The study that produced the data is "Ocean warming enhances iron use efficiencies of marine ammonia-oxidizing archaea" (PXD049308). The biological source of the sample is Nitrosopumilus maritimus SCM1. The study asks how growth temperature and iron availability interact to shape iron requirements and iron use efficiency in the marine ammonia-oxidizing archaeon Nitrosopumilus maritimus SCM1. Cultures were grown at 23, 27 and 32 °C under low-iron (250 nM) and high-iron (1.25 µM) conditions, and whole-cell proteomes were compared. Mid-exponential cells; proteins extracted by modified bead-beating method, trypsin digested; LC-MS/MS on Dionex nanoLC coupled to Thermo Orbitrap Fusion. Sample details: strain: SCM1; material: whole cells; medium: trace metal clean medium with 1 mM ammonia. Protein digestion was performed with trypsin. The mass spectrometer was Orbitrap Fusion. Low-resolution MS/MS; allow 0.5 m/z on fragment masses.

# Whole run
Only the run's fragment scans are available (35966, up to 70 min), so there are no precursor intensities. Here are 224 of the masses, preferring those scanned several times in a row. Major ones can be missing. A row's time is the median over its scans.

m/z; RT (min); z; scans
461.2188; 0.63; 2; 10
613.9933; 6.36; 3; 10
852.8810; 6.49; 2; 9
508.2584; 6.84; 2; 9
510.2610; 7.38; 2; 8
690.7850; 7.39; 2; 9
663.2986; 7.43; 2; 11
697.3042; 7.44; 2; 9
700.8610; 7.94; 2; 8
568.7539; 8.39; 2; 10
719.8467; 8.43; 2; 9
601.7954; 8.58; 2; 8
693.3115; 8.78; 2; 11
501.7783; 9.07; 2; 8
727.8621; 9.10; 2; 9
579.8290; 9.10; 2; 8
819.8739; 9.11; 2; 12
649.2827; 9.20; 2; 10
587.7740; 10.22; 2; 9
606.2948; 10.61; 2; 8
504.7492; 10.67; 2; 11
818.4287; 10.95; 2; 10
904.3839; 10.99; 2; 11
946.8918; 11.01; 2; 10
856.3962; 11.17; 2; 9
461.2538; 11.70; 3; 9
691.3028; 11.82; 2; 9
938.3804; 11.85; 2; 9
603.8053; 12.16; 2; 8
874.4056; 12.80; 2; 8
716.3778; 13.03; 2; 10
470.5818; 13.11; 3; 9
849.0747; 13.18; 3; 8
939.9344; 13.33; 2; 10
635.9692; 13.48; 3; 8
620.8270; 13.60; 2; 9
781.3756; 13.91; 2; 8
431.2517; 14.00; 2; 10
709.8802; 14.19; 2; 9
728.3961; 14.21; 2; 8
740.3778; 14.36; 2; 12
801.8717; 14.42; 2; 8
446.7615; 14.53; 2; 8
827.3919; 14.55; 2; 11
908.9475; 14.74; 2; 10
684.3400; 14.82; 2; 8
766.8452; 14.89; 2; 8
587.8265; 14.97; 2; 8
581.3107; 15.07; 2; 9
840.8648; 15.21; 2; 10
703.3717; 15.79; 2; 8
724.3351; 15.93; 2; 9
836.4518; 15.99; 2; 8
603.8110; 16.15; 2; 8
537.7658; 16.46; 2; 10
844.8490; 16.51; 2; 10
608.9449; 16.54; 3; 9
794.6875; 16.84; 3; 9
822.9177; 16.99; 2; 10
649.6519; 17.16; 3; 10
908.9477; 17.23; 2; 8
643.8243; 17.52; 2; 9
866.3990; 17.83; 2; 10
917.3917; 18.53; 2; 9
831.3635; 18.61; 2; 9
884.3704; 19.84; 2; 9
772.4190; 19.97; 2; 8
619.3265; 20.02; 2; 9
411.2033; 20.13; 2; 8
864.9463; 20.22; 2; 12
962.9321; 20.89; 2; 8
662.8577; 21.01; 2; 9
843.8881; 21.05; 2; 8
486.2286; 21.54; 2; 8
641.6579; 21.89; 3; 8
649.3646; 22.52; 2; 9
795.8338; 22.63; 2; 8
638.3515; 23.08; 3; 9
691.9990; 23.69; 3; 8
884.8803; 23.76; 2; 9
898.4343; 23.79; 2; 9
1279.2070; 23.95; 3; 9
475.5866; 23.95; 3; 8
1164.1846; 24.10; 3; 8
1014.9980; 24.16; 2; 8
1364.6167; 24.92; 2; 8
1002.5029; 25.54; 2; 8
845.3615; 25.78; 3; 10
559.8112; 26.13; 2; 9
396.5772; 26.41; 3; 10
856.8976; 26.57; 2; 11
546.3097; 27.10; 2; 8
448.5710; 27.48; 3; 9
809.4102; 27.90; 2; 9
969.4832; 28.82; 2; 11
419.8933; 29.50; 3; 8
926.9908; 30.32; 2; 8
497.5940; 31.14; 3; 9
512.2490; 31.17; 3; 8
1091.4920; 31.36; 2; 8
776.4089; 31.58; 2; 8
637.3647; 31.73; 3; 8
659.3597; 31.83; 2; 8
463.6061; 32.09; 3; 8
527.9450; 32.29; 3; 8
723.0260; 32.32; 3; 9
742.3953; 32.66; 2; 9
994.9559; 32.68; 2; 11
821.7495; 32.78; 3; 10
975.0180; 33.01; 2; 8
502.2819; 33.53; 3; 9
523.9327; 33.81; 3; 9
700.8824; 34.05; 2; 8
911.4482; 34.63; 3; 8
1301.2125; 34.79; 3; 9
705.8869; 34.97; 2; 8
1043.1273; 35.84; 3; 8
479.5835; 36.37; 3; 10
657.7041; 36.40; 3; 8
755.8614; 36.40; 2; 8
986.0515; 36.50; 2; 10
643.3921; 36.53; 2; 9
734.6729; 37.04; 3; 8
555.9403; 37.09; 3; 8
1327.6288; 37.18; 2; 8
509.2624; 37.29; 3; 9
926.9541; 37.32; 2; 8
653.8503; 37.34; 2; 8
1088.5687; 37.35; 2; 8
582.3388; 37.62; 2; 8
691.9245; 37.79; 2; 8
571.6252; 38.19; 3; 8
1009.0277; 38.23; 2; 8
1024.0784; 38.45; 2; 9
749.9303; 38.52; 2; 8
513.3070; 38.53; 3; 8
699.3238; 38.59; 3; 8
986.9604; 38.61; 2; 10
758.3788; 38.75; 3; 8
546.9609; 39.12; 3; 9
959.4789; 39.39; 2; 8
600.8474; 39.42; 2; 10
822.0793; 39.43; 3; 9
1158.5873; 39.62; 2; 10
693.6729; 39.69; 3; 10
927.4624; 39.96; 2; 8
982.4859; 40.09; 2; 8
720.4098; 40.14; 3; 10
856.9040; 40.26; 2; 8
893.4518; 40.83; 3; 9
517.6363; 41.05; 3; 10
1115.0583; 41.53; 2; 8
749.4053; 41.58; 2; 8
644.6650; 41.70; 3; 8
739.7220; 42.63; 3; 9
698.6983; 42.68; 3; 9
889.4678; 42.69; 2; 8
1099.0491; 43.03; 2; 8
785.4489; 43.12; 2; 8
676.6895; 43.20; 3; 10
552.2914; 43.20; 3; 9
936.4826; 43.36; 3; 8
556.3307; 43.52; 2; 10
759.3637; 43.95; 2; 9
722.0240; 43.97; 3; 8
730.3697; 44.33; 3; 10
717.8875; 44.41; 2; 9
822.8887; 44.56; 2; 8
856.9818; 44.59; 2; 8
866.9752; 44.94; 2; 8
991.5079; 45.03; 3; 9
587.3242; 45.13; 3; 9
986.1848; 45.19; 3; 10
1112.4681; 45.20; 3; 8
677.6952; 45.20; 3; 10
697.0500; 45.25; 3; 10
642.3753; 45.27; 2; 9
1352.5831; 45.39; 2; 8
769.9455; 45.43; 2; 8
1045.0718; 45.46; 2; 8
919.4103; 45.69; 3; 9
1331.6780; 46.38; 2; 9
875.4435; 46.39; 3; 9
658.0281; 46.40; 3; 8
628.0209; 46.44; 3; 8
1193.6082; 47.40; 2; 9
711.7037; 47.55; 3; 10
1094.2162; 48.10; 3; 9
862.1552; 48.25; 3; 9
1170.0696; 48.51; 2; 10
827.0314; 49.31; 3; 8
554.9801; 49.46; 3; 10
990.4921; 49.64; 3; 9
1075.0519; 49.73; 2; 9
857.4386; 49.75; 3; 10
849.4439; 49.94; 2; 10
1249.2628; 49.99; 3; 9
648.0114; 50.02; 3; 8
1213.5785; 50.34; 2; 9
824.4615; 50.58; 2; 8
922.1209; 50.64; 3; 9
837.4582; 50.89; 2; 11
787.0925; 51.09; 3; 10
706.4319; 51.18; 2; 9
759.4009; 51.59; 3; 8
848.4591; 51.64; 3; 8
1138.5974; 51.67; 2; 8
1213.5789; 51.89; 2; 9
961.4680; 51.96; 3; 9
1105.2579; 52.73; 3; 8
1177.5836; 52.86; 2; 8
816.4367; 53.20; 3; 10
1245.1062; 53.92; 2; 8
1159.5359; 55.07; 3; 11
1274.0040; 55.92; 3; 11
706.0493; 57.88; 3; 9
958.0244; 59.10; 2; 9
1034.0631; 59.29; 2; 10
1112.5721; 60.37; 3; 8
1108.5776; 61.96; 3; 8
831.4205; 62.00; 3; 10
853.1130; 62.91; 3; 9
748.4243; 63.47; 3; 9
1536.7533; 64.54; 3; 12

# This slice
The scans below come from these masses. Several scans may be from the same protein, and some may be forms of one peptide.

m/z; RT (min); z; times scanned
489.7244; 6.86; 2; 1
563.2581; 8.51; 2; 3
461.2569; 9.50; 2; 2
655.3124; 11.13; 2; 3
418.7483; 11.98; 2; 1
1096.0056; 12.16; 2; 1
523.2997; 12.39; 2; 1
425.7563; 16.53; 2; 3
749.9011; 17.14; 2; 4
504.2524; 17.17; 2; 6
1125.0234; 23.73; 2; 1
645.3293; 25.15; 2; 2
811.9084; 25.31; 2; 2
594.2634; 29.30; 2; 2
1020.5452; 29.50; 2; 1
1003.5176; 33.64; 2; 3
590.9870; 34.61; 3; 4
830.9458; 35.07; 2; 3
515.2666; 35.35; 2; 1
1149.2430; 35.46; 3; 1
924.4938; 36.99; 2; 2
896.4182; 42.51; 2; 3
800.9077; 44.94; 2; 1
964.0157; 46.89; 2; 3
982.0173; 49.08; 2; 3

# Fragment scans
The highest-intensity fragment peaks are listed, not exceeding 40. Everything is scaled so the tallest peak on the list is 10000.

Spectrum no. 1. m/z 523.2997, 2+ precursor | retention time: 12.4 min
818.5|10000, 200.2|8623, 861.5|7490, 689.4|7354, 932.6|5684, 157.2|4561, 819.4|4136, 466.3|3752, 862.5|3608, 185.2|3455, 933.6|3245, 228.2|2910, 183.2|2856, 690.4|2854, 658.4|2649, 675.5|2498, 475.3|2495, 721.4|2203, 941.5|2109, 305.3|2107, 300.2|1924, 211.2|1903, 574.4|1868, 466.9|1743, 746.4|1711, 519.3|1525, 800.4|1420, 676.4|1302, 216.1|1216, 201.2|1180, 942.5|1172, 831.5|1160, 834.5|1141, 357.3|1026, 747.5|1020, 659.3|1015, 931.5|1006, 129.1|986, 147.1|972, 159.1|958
Explained peaks:
- 147.1: y1
- 305.3: y3
- 475.3: y5
- 574.4: y6
- 675.5: y7
- 746.4: y8
- 861.5: y9
- 932.6: y10
- 466.9: y10++
- 185.2: b2
- 300.2: b3
- 129.1: y1-H2O
- 658.4: y7-NH3
- 157.2: a2
- 659.3: y7-NH3 iso1
- 676.4: y7 iso1
- 747.5: y8 iso1
- 862.5: y9 iso1
- 933.6: y10 iso1
Likeliest peptide: IADATVGLTGK
ID confidence: 99%
Source protein: Peptidase (Nmar_0333, A9A445)

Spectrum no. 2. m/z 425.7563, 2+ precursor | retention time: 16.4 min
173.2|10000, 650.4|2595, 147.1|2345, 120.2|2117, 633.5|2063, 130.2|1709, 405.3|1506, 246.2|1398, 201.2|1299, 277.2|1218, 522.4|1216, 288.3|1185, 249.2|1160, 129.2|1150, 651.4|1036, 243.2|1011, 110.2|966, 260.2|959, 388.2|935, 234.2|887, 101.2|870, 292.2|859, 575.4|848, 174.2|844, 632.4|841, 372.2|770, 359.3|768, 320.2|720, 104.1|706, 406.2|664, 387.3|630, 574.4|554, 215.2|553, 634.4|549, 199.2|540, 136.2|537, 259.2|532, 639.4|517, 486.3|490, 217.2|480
Explained peaks:
- 147.1: y1
- 246.2: y2
- 359.3: y3
- 522.4: y4
- 650.4: y5
- 201.2: b2
- 129.2: y1-H2O
- 632.4: y5-H2O
- 173.2: a2
- 136.2: imm Y
- 651.4: y5 iso1
Likeliest peptide: SIQYLVK
ID confidence: 99%
Source protein: Peptidase (Nmar_0333, A9A445)

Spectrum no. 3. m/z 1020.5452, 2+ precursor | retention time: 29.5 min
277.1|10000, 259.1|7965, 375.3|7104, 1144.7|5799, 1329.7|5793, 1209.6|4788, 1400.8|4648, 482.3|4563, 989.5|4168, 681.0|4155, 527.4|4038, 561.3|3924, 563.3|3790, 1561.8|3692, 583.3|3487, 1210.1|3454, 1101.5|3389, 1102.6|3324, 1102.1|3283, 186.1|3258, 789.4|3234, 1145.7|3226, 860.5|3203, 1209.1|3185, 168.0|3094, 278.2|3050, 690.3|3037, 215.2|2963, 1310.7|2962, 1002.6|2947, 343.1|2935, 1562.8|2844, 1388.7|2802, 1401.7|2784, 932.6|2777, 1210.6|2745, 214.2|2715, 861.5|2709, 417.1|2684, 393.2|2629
Explained peaks:
- 932.6: y8
- 1144.7: y10
- 1329.7: y12
- 1400.8: y13
- 343.1: b4
- 527.4: b6
- 1145.7: y10 iso1
- 1401.7: y13 iso1
Likeliest peptide: DGGLIAIAGQPDAPNVEFKK
ID confidence: 90%
Source protein: MIP18 family-like domain-containing protein (Nmar_0172, A9A1U7)

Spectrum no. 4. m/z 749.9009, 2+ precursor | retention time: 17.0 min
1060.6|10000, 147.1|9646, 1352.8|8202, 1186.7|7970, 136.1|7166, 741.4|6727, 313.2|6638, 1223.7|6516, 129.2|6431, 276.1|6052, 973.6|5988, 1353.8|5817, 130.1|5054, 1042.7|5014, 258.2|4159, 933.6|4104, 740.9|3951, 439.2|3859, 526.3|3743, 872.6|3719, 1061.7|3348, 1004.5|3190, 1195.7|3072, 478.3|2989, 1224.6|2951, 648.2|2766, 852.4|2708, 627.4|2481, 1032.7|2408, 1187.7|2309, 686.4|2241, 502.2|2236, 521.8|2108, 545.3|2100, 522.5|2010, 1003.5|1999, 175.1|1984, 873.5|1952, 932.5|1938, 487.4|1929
Explained peaks:
- 147.1: y1
- 276.1: y2
- 439.2: y3
- 526.3: y4
- 627.4: y5
- 545.3: y9++
- 1186.7: y10
- 313.2: b3
- 686.4: b6
- 872.6: b8
- 973.6: b9
- 487.4: b9++
- 1060.6: b10
- 1223.7: b11
- 1352.8: b12
- 258.2: y2-H2O
- 478.3: b9-H2O++
- 521.8: b10-H2O++
- 1032.7: a10
- 129.2: a2 or y1-H2O
- 740.9: precursor-H2O++
- 136.1: imm Y
- 873.5: b8 iso1
- 1061.7: b10 iso1
- 1187.7: y10 iso1
- 1224.6: b11 iso1
- 1353.8: b12 iso1
Likeliest peptide: VGRPLYSVTSYEK
ID confidence: 99%
Source protein: Uncharacterized protein (Nmar_0304, A9A416)

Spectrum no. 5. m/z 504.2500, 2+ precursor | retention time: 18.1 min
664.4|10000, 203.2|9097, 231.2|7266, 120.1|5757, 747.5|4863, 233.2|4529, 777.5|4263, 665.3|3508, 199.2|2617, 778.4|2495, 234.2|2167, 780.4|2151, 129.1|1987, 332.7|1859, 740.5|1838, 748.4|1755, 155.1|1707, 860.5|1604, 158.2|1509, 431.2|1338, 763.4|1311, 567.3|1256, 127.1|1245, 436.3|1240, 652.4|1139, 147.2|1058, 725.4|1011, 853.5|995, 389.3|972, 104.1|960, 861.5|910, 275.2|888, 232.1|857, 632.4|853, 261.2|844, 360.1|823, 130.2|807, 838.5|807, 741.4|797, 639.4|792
Explained peaks:
- 147.2: y1
- 234.2: y2
- 436.3: y4
- 567.3: y5
- 664.4: y6
- 332.7: y6++
- 777.5: y7
- 389.3: y7++
- 231.2: b2
- 129.1: y1-H2O
- 203.2: a2
- 665.3: y6 iso1
- 778.4: y7 iso1
Likeliest peptide: MVLPMSDSK
ID confidence: 99%
Source protein: Peptidase (Nmar_0333, A9A445)

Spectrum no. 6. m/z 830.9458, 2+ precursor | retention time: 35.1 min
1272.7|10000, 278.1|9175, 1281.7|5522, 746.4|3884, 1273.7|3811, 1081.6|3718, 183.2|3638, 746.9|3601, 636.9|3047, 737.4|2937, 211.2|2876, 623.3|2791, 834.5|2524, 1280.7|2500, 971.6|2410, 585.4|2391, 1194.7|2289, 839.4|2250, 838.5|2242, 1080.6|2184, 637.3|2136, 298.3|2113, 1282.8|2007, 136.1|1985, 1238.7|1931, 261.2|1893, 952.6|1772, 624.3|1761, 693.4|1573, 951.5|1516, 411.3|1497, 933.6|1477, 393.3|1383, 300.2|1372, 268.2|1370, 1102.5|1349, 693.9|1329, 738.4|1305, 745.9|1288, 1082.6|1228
Explained peaks:
- 411.3: y3
- 623.3: y5
- 737.4: y6
- 838.5: y7
- 951.5: y8
- 1080.6: y9
- 1280.7: y11
- 745.9: y13++
- 268.2: b3
- 393.3: y3-H2O
- 933.6: y8-H2O
- 136.1: imm Y
- 738.4: y6 iso1
Likeliest peptide: GIPLSIELTNPDYTK
ID confidence: 99%
Source protein: Peptidase (Nmar_0333, A9A445)

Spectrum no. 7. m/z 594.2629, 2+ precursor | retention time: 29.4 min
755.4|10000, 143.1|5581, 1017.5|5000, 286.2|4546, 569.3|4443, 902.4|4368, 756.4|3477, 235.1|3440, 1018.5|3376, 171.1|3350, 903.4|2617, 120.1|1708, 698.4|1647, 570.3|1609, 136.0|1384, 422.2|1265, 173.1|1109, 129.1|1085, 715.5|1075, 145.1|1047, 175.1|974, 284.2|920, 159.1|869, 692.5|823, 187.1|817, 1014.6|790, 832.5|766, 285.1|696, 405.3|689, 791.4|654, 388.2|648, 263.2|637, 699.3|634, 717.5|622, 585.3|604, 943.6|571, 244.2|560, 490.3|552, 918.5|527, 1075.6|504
Explained peaks:
- 175.1: y1
- 422.2: y3
- 569.3: y4
- 698.4: y5
- 755.4: y6
- 902.4: y7
- 1017.5: y8
- 171.1: b2
- 286.2: b3
- 490.3: b5
- 244.2: y2-H2O
- 143.1: a2
- 585.3: precursor-H2O++
- 120.1: imm F
- 570.3: y4 iso1
- 699.3: y5 iso1
- 756.4: y6 iso1
- 903.4: y7 iso1
- 1018.5: y8 iso1
Likeliest peptide: GLDFGEFC(cam)SR
ID confidence: 99%
Source protein: Peptidase (Nmar_0333, A9A445)

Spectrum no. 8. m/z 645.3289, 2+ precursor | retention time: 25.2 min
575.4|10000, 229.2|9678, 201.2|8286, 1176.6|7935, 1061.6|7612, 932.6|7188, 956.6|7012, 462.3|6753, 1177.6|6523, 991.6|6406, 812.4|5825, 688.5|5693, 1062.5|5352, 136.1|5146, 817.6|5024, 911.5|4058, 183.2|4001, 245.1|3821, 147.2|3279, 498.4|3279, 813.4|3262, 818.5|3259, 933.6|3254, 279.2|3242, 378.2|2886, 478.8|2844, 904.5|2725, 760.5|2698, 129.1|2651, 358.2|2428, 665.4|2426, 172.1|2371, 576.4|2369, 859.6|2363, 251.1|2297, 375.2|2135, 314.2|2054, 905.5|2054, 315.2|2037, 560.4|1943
Explained peaks:
- 147.2: y1
- 375.2: y3
- 462.3: y4
- 575.4: y5
- 688.5: y6
- 817.6: y7
- 932.6: y8
- 1061.6: y9
- 1176.6: y10
- 229.2: b2
- 358.2: b3
- 129.1: y1-H2O
- 201.2: a2
- 576.4: y5 iso1
- 818.5: y7 iso1
- 933.6: y8 iso1
- 1062.5: y9 iso1
- 1177.6: y10 iso1
Likeliest peptide: LDEDEILSVEK
ID confidence: 99%
Source protein: NUDIX hydrolase (Nmar_1716, A9A2T5)

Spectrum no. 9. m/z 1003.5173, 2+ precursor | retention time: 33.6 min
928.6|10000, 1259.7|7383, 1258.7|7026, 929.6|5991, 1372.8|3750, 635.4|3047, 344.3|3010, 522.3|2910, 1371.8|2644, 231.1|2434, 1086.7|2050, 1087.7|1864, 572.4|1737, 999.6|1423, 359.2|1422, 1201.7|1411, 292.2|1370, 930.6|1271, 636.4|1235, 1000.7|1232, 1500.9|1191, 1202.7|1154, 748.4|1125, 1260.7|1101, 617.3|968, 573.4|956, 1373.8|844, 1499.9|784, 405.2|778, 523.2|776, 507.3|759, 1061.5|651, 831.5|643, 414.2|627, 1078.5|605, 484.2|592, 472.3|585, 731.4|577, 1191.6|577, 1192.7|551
Explained peaks:
- 359.2: y3
- 522.3: y4
- 831.5: y7
- 928.6: y8
- 999.6: y9
- 1086.7: y10
- 1201.7: y11
- 1258.7: y12
- 1371.8: y13
- 1499.9: y14
- 231.1: b2
- 344.3: b3
- 507.3: b4
- 748.4: b6
- 1078.5: b10
- 731.4: b6-NH3
- 1061.5: b10-NH3
- 617.3: b5-H2O or y5-H2O
- 635.4: y5 or b5
- 523.2: y4 iso1
- 929.6: y8 iso1
- 1202.7: y11 iso1
Likeliest peptide: TEIYQLGDSAPPVIYSRP
ID confidence: 99%
Source protein: Uncharacterized protein (Nmar_0956, A9A2E1)

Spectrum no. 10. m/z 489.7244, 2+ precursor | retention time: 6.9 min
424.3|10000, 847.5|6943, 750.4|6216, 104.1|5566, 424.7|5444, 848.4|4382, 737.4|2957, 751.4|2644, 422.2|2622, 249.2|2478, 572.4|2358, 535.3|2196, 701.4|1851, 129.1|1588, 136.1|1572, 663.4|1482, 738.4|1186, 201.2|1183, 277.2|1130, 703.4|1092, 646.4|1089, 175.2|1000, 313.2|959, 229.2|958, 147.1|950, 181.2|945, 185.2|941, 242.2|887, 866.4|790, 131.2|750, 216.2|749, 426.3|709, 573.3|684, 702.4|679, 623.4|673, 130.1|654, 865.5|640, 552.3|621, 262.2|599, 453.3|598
Explained peaks:
- 147.1: y1
- 262.2: y2
- 422.2: y3
- 535.3: y4
- 663.4: y5
- 750.4: y6
- 847.5: y7
- 424.3: y7++
- 229.2: b2
- 129.1: y1-H2O
- 646.4: y5-NH3
- 426.3: b4-H2O
- 201.2: a2
- 751.4: y6 iso1
- 848.4: y7 iso1
Likeliest peptide: MPSQIC(cam)DK
ID confidence: 99%
Source protein: Peptidase (Nmar_0333, A9A445)

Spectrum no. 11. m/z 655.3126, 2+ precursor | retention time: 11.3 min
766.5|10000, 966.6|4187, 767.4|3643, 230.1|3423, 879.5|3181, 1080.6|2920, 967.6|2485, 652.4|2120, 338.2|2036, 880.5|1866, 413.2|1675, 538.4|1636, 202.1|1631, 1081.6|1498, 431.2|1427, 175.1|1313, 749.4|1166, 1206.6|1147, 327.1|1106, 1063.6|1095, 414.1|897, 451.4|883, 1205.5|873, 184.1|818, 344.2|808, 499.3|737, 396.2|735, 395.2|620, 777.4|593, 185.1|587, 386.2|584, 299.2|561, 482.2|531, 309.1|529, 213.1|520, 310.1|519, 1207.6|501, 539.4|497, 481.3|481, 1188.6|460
Explained peaks:
- 175.1: y1
- 338.2: y2
- 451.4: y3
- 538.4: y4
- 652.4: y5
- 766.5: y6
- 879.5: y7
- 966.6: y8
- 1080.6: y9
- 230.1: b2
- 344.2: b3
- 431.2: b4
- 749.4: y6-NH3
- 1063.6: y9-NH3
- 213.1: b2-NH3
- 327.1: b3-NH3
- 413.2: b4-H2O
- 202.1: a2
- 539.4: y4 iso1
- 767.4: y6 iso1
- 880.5: y7 iso1
- 967.6: y8 iso1
- 1081.6: y9 iso1
Likeliest peptide: NDNSINNSIYR
ID confidence: 99%
Source protein: Peptidase (Nmar_0333, A9A445)

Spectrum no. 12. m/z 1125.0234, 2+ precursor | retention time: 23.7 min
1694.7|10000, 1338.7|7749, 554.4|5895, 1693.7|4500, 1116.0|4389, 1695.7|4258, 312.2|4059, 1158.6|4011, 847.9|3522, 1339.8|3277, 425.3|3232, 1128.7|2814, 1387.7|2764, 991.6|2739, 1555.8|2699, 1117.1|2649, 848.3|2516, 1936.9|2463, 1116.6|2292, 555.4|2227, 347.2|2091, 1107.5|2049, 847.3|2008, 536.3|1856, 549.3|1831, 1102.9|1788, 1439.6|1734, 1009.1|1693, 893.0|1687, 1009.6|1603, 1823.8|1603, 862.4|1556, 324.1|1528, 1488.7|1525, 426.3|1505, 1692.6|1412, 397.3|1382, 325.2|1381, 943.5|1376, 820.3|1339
Explained peaks:
- 347.2: y3
- 549.3: y5
- 862.4: y8
- 991.6: y9
- 1128.7: y10
- 1338.7: y12
- 1555.8: y14
- 893.0: y16++
- 943.5: y17++
- 1009.1: y18++
- 1387.7: b12
- 1488.7: b13
- 1116.0: precursor-H2O++
- 1339.8: y12 iso1
Likeliest peptide: MTMTTQGC(cam)PLHETLVSDATR
ID confidence: 99%
Source protein: MIP18 family-like domain-containing protein (Nmar_0172, A9A1U7)

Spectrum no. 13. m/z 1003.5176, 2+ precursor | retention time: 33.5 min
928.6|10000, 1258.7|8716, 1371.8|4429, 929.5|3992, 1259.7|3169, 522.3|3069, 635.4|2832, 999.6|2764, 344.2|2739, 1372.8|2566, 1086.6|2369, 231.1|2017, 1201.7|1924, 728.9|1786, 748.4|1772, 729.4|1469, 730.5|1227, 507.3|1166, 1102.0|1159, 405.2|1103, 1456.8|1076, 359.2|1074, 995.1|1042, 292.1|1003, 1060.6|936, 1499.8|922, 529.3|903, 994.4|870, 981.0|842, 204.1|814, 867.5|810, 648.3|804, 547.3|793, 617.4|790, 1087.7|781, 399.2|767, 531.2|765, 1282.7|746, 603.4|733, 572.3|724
Same precursor as scan 9 and at about the same time. The peaks in common include that scan's y4, y8, y9, y10, y11, y12, y13 and y14.
Explained peaks:
- 359.2: y3
- 522.3: y4
- 928.6: y8
- 999.6: y9
- 1086.6: y10
- 1201.7: y11
- 1258.7: y12
- 1371.8: y13
- 1499.8: y14
- 231.1: b2
- 344.2: b3
- 507.3: b4
- 748.4: b6
- 1060.6: b10-H2O
- 1456.8: a14
- 635.4: b5 or y5
- 994.4: precursor-H2O++
- 929.5: y8 iso1
- 1087.7: y10 iso1
- 1259.7: y12 iso1
- 1372.8: y13 iso1
Likeliest peptide: TEIYQLGDSAPPVIYSRP
ID confidence: 99%
Source protein: Uncharacterized protein (Nmar_0956, A9A2E1)

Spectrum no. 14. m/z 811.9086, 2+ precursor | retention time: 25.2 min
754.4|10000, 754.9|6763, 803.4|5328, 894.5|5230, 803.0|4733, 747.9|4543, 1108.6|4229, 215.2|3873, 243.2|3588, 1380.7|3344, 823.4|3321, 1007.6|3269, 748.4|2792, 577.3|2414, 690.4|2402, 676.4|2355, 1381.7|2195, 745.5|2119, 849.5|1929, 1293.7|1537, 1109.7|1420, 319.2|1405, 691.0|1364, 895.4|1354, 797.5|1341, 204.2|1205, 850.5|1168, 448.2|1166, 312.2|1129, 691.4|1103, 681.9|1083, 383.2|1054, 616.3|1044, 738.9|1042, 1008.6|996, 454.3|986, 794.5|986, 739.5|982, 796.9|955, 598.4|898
Explained peaks: nothing assigned
Likeliest peptide: no reliable match

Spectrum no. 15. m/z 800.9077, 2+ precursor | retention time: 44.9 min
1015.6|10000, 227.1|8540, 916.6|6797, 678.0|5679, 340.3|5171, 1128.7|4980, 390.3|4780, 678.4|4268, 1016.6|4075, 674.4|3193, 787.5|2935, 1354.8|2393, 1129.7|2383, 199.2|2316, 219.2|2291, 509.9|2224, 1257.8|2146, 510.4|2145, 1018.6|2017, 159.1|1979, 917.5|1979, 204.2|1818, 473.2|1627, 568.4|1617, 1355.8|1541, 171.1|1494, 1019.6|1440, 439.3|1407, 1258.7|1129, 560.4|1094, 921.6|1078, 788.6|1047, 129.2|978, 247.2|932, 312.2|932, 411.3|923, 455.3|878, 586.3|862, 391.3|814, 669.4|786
Explained peaks:
- 204.2: y2
- 390.3: y3
- 560.4: y5
- 674.4: y6
- 787.5: y7
- 916.6: y8
- 1015.6: y9
- 1128.7: y10
- 1257.8: y11
- 1354.8: y12
- 678.0: y12++
- 247.2: b2
- 473.2: b4
- 586.3: b5
- 129.2: y1-H2O
- 455.3: b4-H2O
- 568.4: b5-H2O
- 219.2: a2
- 159.1: imm W
- 391.3: y3 iso1
- 788.6: y7 iso1
- 917.5: y8 iso1
- 1016.6: y9 iso1
- 1129.7: y10 iso1
- 1258.7: y11 iso1
- 1355.8: y12 iso1
Likeliest peptide: DMPEIVEINGIWGK
ID confidence: 99%
Source protein: Transcriptional regulator, AsnC family (Nmar_1001, A9A3G5)

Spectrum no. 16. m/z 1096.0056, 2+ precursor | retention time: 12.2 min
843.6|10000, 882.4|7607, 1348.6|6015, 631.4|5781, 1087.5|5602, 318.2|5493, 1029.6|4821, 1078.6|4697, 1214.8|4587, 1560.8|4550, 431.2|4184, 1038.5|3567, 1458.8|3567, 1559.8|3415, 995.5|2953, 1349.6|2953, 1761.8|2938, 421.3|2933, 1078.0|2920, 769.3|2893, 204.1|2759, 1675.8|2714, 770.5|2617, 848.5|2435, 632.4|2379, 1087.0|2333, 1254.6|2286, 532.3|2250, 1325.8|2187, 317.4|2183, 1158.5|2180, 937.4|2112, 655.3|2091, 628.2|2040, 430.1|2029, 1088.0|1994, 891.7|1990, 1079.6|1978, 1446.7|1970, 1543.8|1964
Explained peaks:
- 204.1: y2
- 318.2: y3
- 431.2: y4
- 532.3: y5
- 631.4: y6
- 843.6: y8
- 1029.6: y10
- 1214.8: y12
- 1458.8: y14
- 1559.8: y15
- 1761.8: y17
- 1038.5: y20++
- 317.4: b3
- 430.1: b4
- 848.5: b8
- 1348.6: b13
- 1560.8: b15
- 1325.8: y13-H2O
- 1543.8: b15-NH3
- 1087.0: precursor-H2O++
- 1349.6: b13 iso1
Likeliest peptide: DSNISDTDEGKGEPDVTINGK
ID confidence: 99%
Source protein: Peptidase (Nmar_0333, A9A445)

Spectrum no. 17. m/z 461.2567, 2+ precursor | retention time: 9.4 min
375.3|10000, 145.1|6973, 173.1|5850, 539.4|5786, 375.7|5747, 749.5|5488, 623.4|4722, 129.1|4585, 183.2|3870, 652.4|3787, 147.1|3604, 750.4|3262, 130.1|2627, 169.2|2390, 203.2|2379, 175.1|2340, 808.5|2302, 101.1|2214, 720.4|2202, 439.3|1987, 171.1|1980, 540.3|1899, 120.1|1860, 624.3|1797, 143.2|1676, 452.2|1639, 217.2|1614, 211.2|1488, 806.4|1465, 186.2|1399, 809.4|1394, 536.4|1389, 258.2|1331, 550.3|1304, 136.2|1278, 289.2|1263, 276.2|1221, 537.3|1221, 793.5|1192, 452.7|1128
Explained peaks:
- 147.1: y1
- 289.2: y3
- 539.4: y5
- 652.4: y6
- 749.5: y7
- 375.3: y7++
- 173.1: b2
- 129.1: y1-H2O
- 145.1: a2
- 136.2: imm Y
- 540.3: y5 iso1
- 750.4: y7 iso1
Likeliest peptide: TAPLSYAAK
ID confidence: 99%
Source protein: Antitoxin SocA-like Panacea domain-containing protein (Nmar_1211, A9A5V2)

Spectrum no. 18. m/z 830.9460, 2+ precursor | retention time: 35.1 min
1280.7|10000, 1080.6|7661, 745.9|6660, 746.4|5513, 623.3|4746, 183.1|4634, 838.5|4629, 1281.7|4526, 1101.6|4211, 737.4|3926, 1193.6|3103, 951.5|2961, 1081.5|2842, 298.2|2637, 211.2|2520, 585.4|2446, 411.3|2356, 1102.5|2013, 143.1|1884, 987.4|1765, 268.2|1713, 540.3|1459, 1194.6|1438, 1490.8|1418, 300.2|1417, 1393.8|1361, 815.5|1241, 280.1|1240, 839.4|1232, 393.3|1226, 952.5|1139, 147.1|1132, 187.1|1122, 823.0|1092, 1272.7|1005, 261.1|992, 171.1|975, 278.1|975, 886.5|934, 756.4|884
Same precursor as scan 6 and at about the same time. The peaks in common include scan 6's y3, y5, y6, y7, y8, y9, y11 and y13++.
Explained peaks:
- 147.1: y1
- 411.3: y3
- 623.3: y5
- 737.4: y6
- 838.5: y7
- 951.5: y8
- 1080.6: y9
- 1193.6: y10
- 1280.7: y11
- 1393.8: y12
- 1490.8: y13
- 745.9: y13++
- 171.1: b2
- 268.2: b3
- 393.3: y3-H2O
- 143.1: a2
- 839.4: y7 iso1
- 952.5: y8 iso1
- 1081.5: y9 iso1
- 1194.6: y10 iso1
- 1281.7: y11 iso1
Likeliest peptide: GIPLSIELTNPDYTK
ID confidence: 99%
Source protein: Peptidase (Nmar_0333, A9A445)

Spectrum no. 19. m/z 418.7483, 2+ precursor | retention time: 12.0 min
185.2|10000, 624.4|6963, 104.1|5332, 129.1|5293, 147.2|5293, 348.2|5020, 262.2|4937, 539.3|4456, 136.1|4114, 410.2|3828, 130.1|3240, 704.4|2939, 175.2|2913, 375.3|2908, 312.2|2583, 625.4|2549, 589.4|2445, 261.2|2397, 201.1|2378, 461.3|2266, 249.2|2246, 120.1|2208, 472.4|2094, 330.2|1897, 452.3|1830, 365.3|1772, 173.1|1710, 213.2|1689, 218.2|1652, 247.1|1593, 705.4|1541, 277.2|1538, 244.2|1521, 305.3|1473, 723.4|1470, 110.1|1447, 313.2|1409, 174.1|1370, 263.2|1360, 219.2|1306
Explained peaks:
- 147.2: y1
- 261.2: y2
- 348.2: y3
- 461.3: y4
- 624.4: y5
- 723.4: y6
- 213.2: b2
- 129.1: y1-H2O
- 244.2: y2-NH3
- 330.2: y3-H2O
- 185.2: a2
- 410.2: precursor-H2O++
- 136.1: imm Y
- 625.4: y5 iso1
Likeliest peptide: LVYLSNK
ID confidence: 99%
Source protein: Antitoxin SocA-like Panacea domain-containing protein (Nmar_1211, A9A5V2)

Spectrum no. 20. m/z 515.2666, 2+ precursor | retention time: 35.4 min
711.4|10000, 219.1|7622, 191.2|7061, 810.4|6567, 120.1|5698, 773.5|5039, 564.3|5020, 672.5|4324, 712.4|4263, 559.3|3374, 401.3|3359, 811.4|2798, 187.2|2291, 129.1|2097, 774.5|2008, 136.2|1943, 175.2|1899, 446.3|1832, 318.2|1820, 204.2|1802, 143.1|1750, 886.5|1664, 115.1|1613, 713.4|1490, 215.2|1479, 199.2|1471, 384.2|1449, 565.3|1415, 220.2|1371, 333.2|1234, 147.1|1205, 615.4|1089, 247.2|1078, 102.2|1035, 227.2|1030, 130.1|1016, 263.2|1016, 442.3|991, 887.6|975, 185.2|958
Explained peaks:
- 175.2: y1
- 401.3: y3
- 564.3: y4
- 711.4: y5
- 810.4: y6
- 219.1: b2
- 318.2: b3
- 384.2: y3-NH3
- 191.2: a2
- 120.1: imm F
- 136.2: imm Y
- 565.3: y4 iso1
- 712.4: y5 iso1
- 811.4: y6 iso1
Likeliest peptide: AFVFYPER isolated at M+1
ID confidence: 85%
Source protein: 4Fe-4S ferredoxin iron-sulfur binding domain protein (Nmar_1537, A9A4X9)

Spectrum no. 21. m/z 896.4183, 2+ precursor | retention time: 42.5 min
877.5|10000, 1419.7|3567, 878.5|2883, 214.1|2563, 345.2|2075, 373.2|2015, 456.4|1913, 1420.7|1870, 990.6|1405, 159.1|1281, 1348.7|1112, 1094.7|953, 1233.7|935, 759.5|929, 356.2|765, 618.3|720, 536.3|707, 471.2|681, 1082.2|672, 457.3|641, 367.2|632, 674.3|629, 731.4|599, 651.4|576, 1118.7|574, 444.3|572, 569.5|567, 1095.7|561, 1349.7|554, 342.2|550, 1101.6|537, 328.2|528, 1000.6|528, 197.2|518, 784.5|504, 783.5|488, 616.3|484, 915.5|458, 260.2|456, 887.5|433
Explained peaks:
- 260.2: y2
- 536.3: y4
- 651.4: y5
- 877.5: y7
- 990.6: y8
- 1118.7: y9
- 1233.7: y10
- 1348.7: y11
- 1419.7: y12
- 373.2: b2
- 444.3: b3
- 674.3: b5
- 915.5: b7
- 1101.6: y9-NH3
- 356.2: b2-NH3
- 345.2: a2
- 878.5: y7 iso1
- 1349.7: y11 iso1
- 1420.7: y12 iso1
Likeliest peptide: WWADDQIPEDEFLK
ID confidence: 99%
Source protein: Peptidase (Nmar_0333, A9A445)

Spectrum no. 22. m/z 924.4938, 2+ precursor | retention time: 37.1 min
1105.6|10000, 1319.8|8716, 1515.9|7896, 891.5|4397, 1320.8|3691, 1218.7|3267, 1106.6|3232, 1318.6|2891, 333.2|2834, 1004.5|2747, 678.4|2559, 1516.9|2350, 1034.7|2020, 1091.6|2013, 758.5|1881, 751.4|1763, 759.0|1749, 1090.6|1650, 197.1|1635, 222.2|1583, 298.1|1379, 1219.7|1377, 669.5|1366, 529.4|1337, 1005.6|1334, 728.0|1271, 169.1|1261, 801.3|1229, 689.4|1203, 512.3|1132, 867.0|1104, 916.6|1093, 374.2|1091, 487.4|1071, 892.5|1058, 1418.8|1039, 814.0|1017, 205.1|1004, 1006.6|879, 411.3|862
Explained peaks:
- 374.2: y3
- 487.4: y4
- 689.4: y6
- 891.5: y8
- 1004.5: y9
- 1105.6: y10
- 1218.7: y11
- 1319.8: y12
- 1418.8: y13
- 1515.9: y14
- 758.5: y14++
- 205.1: b2
- 333.2: b3
- 529.4: b5
- 512.3: b5-NH3
- 892.5: y8 iso1
- 1005.6: y9 iso1
- 1106.6: y10 iso1
- 1219.7: y11 iso1
- 1320.8: y12 iso1
- 1516.9: y14 iso1
Likeliest peptide: FGQPVTITLSDSDLNLK
ID confidence: 99%
Source protein: Peptidase (Nmar_0333, A9A445)

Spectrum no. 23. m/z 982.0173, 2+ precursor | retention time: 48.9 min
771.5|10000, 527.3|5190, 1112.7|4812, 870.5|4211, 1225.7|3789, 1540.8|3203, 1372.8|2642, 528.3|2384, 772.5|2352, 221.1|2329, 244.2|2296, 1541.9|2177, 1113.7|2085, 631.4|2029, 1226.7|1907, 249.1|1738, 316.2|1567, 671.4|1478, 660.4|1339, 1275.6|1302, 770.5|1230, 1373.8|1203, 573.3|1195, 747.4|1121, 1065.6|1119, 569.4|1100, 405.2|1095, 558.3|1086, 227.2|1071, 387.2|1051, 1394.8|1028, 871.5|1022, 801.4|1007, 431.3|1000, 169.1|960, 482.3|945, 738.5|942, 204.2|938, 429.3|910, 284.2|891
Explained peaks:
- 244.2: y2
- 527.3: y5
- 771.5: y7
- 870.5: y8
- 1112.7: y10
- 1225.7: y11
- 1372.8: y12
- 1540.8: y14
- 249.1: b2
- 738.5: b7
- 227.2: y2-NH3
- 405.2: b4-H2O
- 573.3: b6-H2O
- 221.1: a2
- 1065.6: a10
- 528.3: y5 iso1
- 772.5: y7 iso1
- 871.5: y8 iso1
- 1113.7: y10 iso1
- 1226.7: y11 iso1
- 1373.8: y12 iso1
- 1541.9: y14 iso1
Likeliest peptide: TFSSPAFIEIVPFPGEPK
ID confidence: 99%
Source protein: Uncharacterized protein (Nmar_0956, A9A2E1)

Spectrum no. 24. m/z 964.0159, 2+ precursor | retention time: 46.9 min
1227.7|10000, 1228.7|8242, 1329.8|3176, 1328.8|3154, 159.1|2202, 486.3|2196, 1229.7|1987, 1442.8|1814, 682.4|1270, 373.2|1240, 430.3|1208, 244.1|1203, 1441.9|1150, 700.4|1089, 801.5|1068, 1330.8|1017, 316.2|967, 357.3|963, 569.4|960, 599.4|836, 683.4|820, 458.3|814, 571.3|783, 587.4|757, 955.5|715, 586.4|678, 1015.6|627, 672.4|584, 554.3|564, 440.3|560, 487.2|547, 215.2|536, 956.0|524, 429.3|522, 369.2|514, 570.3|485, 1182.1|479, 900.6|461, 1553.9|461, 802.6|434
Explained peaks:
- 373.2: y3
- 430.3: y4
- 586.4: y6
- 801.5: y8
- 900.6: y9
- 1015.6: y10
- 1227.7: y12
- 1328.8: y13
- 1441.9: y14
- 357.3: b3
- 486.3: b4
- 599.4: b5
- 700.4: b6
- 569.4: y6-NH3
- 1553.9: y15-NH3
- 682.4: b6-H2O
- 458.3: a4
- 571.3: a5
- 672.4: a6
- 159.1: imm W
- 487.2: b4 iso1
- 570.3: y6-NH3 iso1
- 802.6: y8 iso1
- 1228.7: y12 iso1
- 1329.8: y13 iso1
Likeliest peptide: LGWELTPDDVSQGVGLLK
ID confidence: 99%
Source protein: Antitoxin SocA-like Panacea domain-containing protein (Nmar_1211, A9A5V2)

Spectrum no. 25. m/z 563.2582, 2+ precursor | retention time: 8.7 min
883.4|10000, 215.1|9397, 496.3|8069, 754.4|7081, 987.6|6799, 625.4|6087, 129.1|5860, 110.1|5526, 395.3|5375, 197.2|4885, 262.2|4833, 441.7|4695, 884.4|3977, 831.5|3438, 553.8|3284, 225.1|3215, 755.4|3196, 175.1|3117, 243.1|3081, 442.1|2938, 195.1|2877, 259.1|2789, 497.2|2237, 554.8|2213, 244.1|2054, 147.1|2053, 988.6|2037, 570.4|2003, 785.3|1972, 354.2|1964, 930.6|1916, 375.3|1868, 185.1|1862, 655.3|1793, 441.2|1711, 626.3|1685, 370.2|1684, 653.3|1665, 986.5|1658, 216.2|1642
Explained peaks:
- 175.1: y1
- 395.3: y3
- 496.3: y4
- 625.4: y5
- 754.4: y6
- 883.4: y7
- 442.1: y7++
- 243.1: b2
- 225.1: b2-H2O
- 354.2: b3-H2O
- 215.1: a2
- 553.8: precursor-H2O++
- 497.2: y4 iso1
- 626.3: y5 iso1
- 755.4: y6 iso1
- 884.4: y7 iso1
Likeliest peptide: ELEEETGYR
ID confidence: 99%
Source protein: NUDIX hydrolase (Nmar_1716, A9A2T5)

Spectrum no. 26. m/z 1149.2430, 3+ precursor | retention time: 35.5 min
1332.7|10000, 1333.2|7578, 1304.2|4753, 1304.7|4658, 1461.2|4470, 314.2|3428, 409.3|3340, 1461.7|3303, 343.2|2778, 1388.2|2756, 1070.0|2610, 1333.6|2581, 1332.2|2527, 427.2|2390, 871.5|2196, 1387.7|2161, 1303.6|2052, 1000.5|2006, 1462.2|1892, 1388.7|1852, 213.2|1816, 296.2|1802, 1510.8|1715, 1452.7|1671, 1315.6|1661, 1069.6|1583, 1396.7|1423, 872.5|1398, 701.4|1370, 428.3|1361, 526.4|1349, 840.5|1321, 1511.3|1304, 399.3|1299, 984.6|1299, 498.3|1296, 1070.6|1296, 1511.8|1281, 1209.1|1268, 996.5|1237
Explained peaks:
- 343.2: y3
- 701.4: y6
- 871.5: y8
- 984.6: y9
- 1069.6: y20++
- 1303.6: y25++
- 1332.2: y26++
- 213.2: b2
- 314.2: b3
- 427.2: b4
- 526.4: b5
- 840.5: b8
- 296.2: b3-H2O
- 409.3: b4-H2O
- 399.3: a4
- 498.3: a5
- 872.5: y8 iso1
Likeliest peptide: IVTLVEQGPNSGIFSSSDSNDQSVIGIKDDAPR
ID confidence: 90%
Source protein: Peptidase (Nmar_0333, A9A445)

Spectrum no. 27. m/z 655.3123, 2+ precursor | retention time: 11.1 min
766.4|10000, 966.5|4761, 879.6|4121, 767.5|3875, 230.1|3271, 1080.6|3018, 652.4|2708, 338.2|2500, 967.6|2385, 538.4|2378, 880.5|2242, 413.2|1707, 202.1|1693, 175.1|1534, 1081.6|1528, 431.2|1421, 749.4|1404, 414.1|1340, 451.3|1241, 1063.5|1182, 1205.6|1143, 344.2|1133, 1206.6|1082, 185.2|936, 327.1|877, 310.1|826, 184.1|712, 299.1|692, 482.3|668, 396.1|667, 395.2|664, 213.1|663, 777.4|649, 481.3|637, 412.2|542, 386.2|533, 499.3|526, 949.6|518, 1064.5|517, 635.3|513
Same precursor as scan 11 and at about the same time. Shared peaks include scan 11's y2, y3, y4, y5, y6, y7, y8 and y9.
Explained peaks:
- 175.1: y1
- 338.2: y2
- 451.3: y3
- 538.4: y4
- 652.4: y5
- 766.4: y6
- 879.6: y7
- 966.5: y8
- 1080.6: y9
- 230.1: b2
- 344.2: b3
- 431.2: b4
- 635.3: y5-NH3
- 749.4: y6-NH3
- 949.6: y8-NH3
- 1063.5: y9-NH3
- 213.1: b2-NH3
- 327.1: b3-NH3
- 413.2: b4-H2O
- 202.1: a2
- 767.5: y6 iso1
- 880.5: y7 iso1
- 967.6: y8 iso1
- 1064.5: y9-NH3 iso1
- 1081.6: y9 iso1
Likeliest peptide: NDNSINNSIYR
ID confidence: 99%
Source protein: Peptidase (Nmar_0333, A9A445)

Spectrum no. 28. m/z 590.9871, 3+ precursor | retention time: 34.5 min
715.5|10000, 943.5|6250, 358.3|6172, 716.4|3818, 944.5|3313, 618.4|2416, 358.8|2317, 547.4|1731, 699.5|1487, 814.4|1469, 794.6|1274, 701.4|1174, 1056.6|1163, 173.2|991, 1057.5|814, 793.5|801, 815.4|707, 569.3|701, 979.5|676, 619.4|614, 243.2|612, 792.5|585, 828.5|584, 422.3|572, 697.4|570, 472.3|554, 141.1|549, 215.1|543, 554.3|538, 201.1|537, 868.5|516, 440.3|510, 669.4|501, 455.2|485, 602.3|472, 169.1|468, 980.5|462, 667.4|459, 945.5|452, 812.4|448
Explained peaks:
- 547.4: y5
- 618.4: y6
- 715.5: y7
- 358.3: y7++
- 828.5: y8
- 812.4: y15++
- 602.3: b5
- 701.4: b6
- 814.4: b7
- 943.5: b8
- 1056.6: b9
- 697.4: y7-H2O
- 619.4: y6 iso1
- 716.4: y7 iso1
- 815.4: b7 iso1
- 944.5: b8 iso1
- 1057.5: b9 iso1
Likeliest peptide: FPHGYVLEIPAGTLEK
ID confidence: 99%
Source protein: NUDIX hydrolase (Nmar_1716, A9A2T5)

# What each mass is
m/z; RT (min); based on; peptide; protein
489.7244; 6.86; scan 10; MPSQIC(cam)DK; Peptidase (A9A445)
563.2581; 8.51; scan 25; ELEEETGYR; NUDIX hydrolase (A9A2T5)
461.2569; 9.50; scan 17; TAPLSYAAK; Antitoxin SocA-like Panacea domain-containing protein (A9A5V2)
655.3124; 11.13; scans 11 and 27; NDNSINNSIYR; Peptidase (A9A445)
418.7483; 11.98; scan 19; LVYLSNK; Antitoxin SocA-like Panacea domain-containing protein (A9A5V2)
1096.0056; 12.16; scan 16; DSNISDTDEGKGEPDVTINGK; Peptidase (A9A445)
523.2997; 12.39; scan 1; IADATVGLTGK; Peptidase (A9A445)
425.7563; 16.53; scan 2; SIQYLVK; Peptidase (A9A445)
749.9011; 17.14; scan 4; VGRPLYSVTSYEK; Uncharacterized protein (A9A416)
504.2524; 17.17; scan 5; MVLPMSDSK; Peptidase (A9A445)
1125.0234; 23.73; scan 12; MTMTTQGC(cam)PLHETLVSDATR; MIP18 family-like domain-containing protein (A9A1U7)
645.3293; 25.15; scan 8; LDEDEILSVEK; NUDIX hydrolase (A9A2T5)
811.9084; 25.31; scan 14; no label; -
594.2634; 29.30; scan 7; GLDFGEFC(cam)SR; Peptidase (A9A445)
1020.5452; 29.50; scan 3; DGGLIAIAGQPDAPNVEFKK; MIP18 family-like domain-containing protein (A9A1U7)
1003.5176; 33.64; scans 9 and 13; TEIYQLGDSAPPVIYSRP; Uncharacterized protein (A9A2E1)
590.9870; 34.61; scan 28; FPHGYVLEIPAGTLEK; NUDIX hydrolase (A9A2T5)
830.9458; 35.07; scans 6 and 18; GIPLSIELTNPDYTK; Peptidase (A9A445)
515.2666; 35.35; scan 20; AFVFYPER isolated at M+1; 4Fe-4S ferredoxin iron-sulfur binding domain protein (A9A4X9)
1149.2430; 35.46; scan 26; IVTLVEQGPNSGIFSSSDSNDQSVIGIKDDAPR; Peptidase (A9A445)
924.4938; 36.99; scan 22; FGQPVTITLSDSDLNLK; Peptidase (A9A445)
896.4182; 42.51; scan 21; WWADDQIPEDEFLK; Peptidase (A9A445)
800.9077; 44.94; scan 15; DMPEIVEINGIWGK; Transcriptional regulator, AsnC family (A9A3G5)
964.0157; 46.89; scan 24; LGWELTPDDVSQGVGLLK; Antitoxin SocA-like Panacea domain-containing protein (A9A5V2)
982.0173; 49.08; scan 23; TFSSPAFIEIVPFPGEPK; Uncharacterized protein (A9A2E1)

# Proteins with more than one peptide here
- Scans 1, 2, 5, 6, 7, 10, 11, 16, 18, 21, 22, 26 and 27: 11 peptides of Peptidase (Nmar_0333, A9A445). These scans cover residues 36-56, 80-100, 324-356, 617-627, 722-738, 812-819, 871-879, 893-907 and 1016-1036 of its 1042 residues.
- Scans 3 and 12: 2 peptides of MIP18 family-like domain-containing protein (Nmar_0172, A9A1U7). These scans cover residues 46-65 and 193-212 of its 212 residues.
- Scans 8, 25 and 28: 3 peptides of NUDIX hydrolase (Nmar_1716, A9A2T5). These scans cover residues 56-71, 82-90 and 127-137 of its 171 residues.
- Scans 9, 13 and 23: 2 peptides of Uncharacterized protein (Nmar_0956, A9A2E1). These scans cover residues 77-94 and 118-135 of its 135 residues.
- Scans 17, 19 and 24: 3 peptides of Antitoxin SocA-like Panacea domain-containing protein (Nmar_1211, A9A5V2). These scans cover residues 27-33, 122-130 and 157-174 of its 184 residues.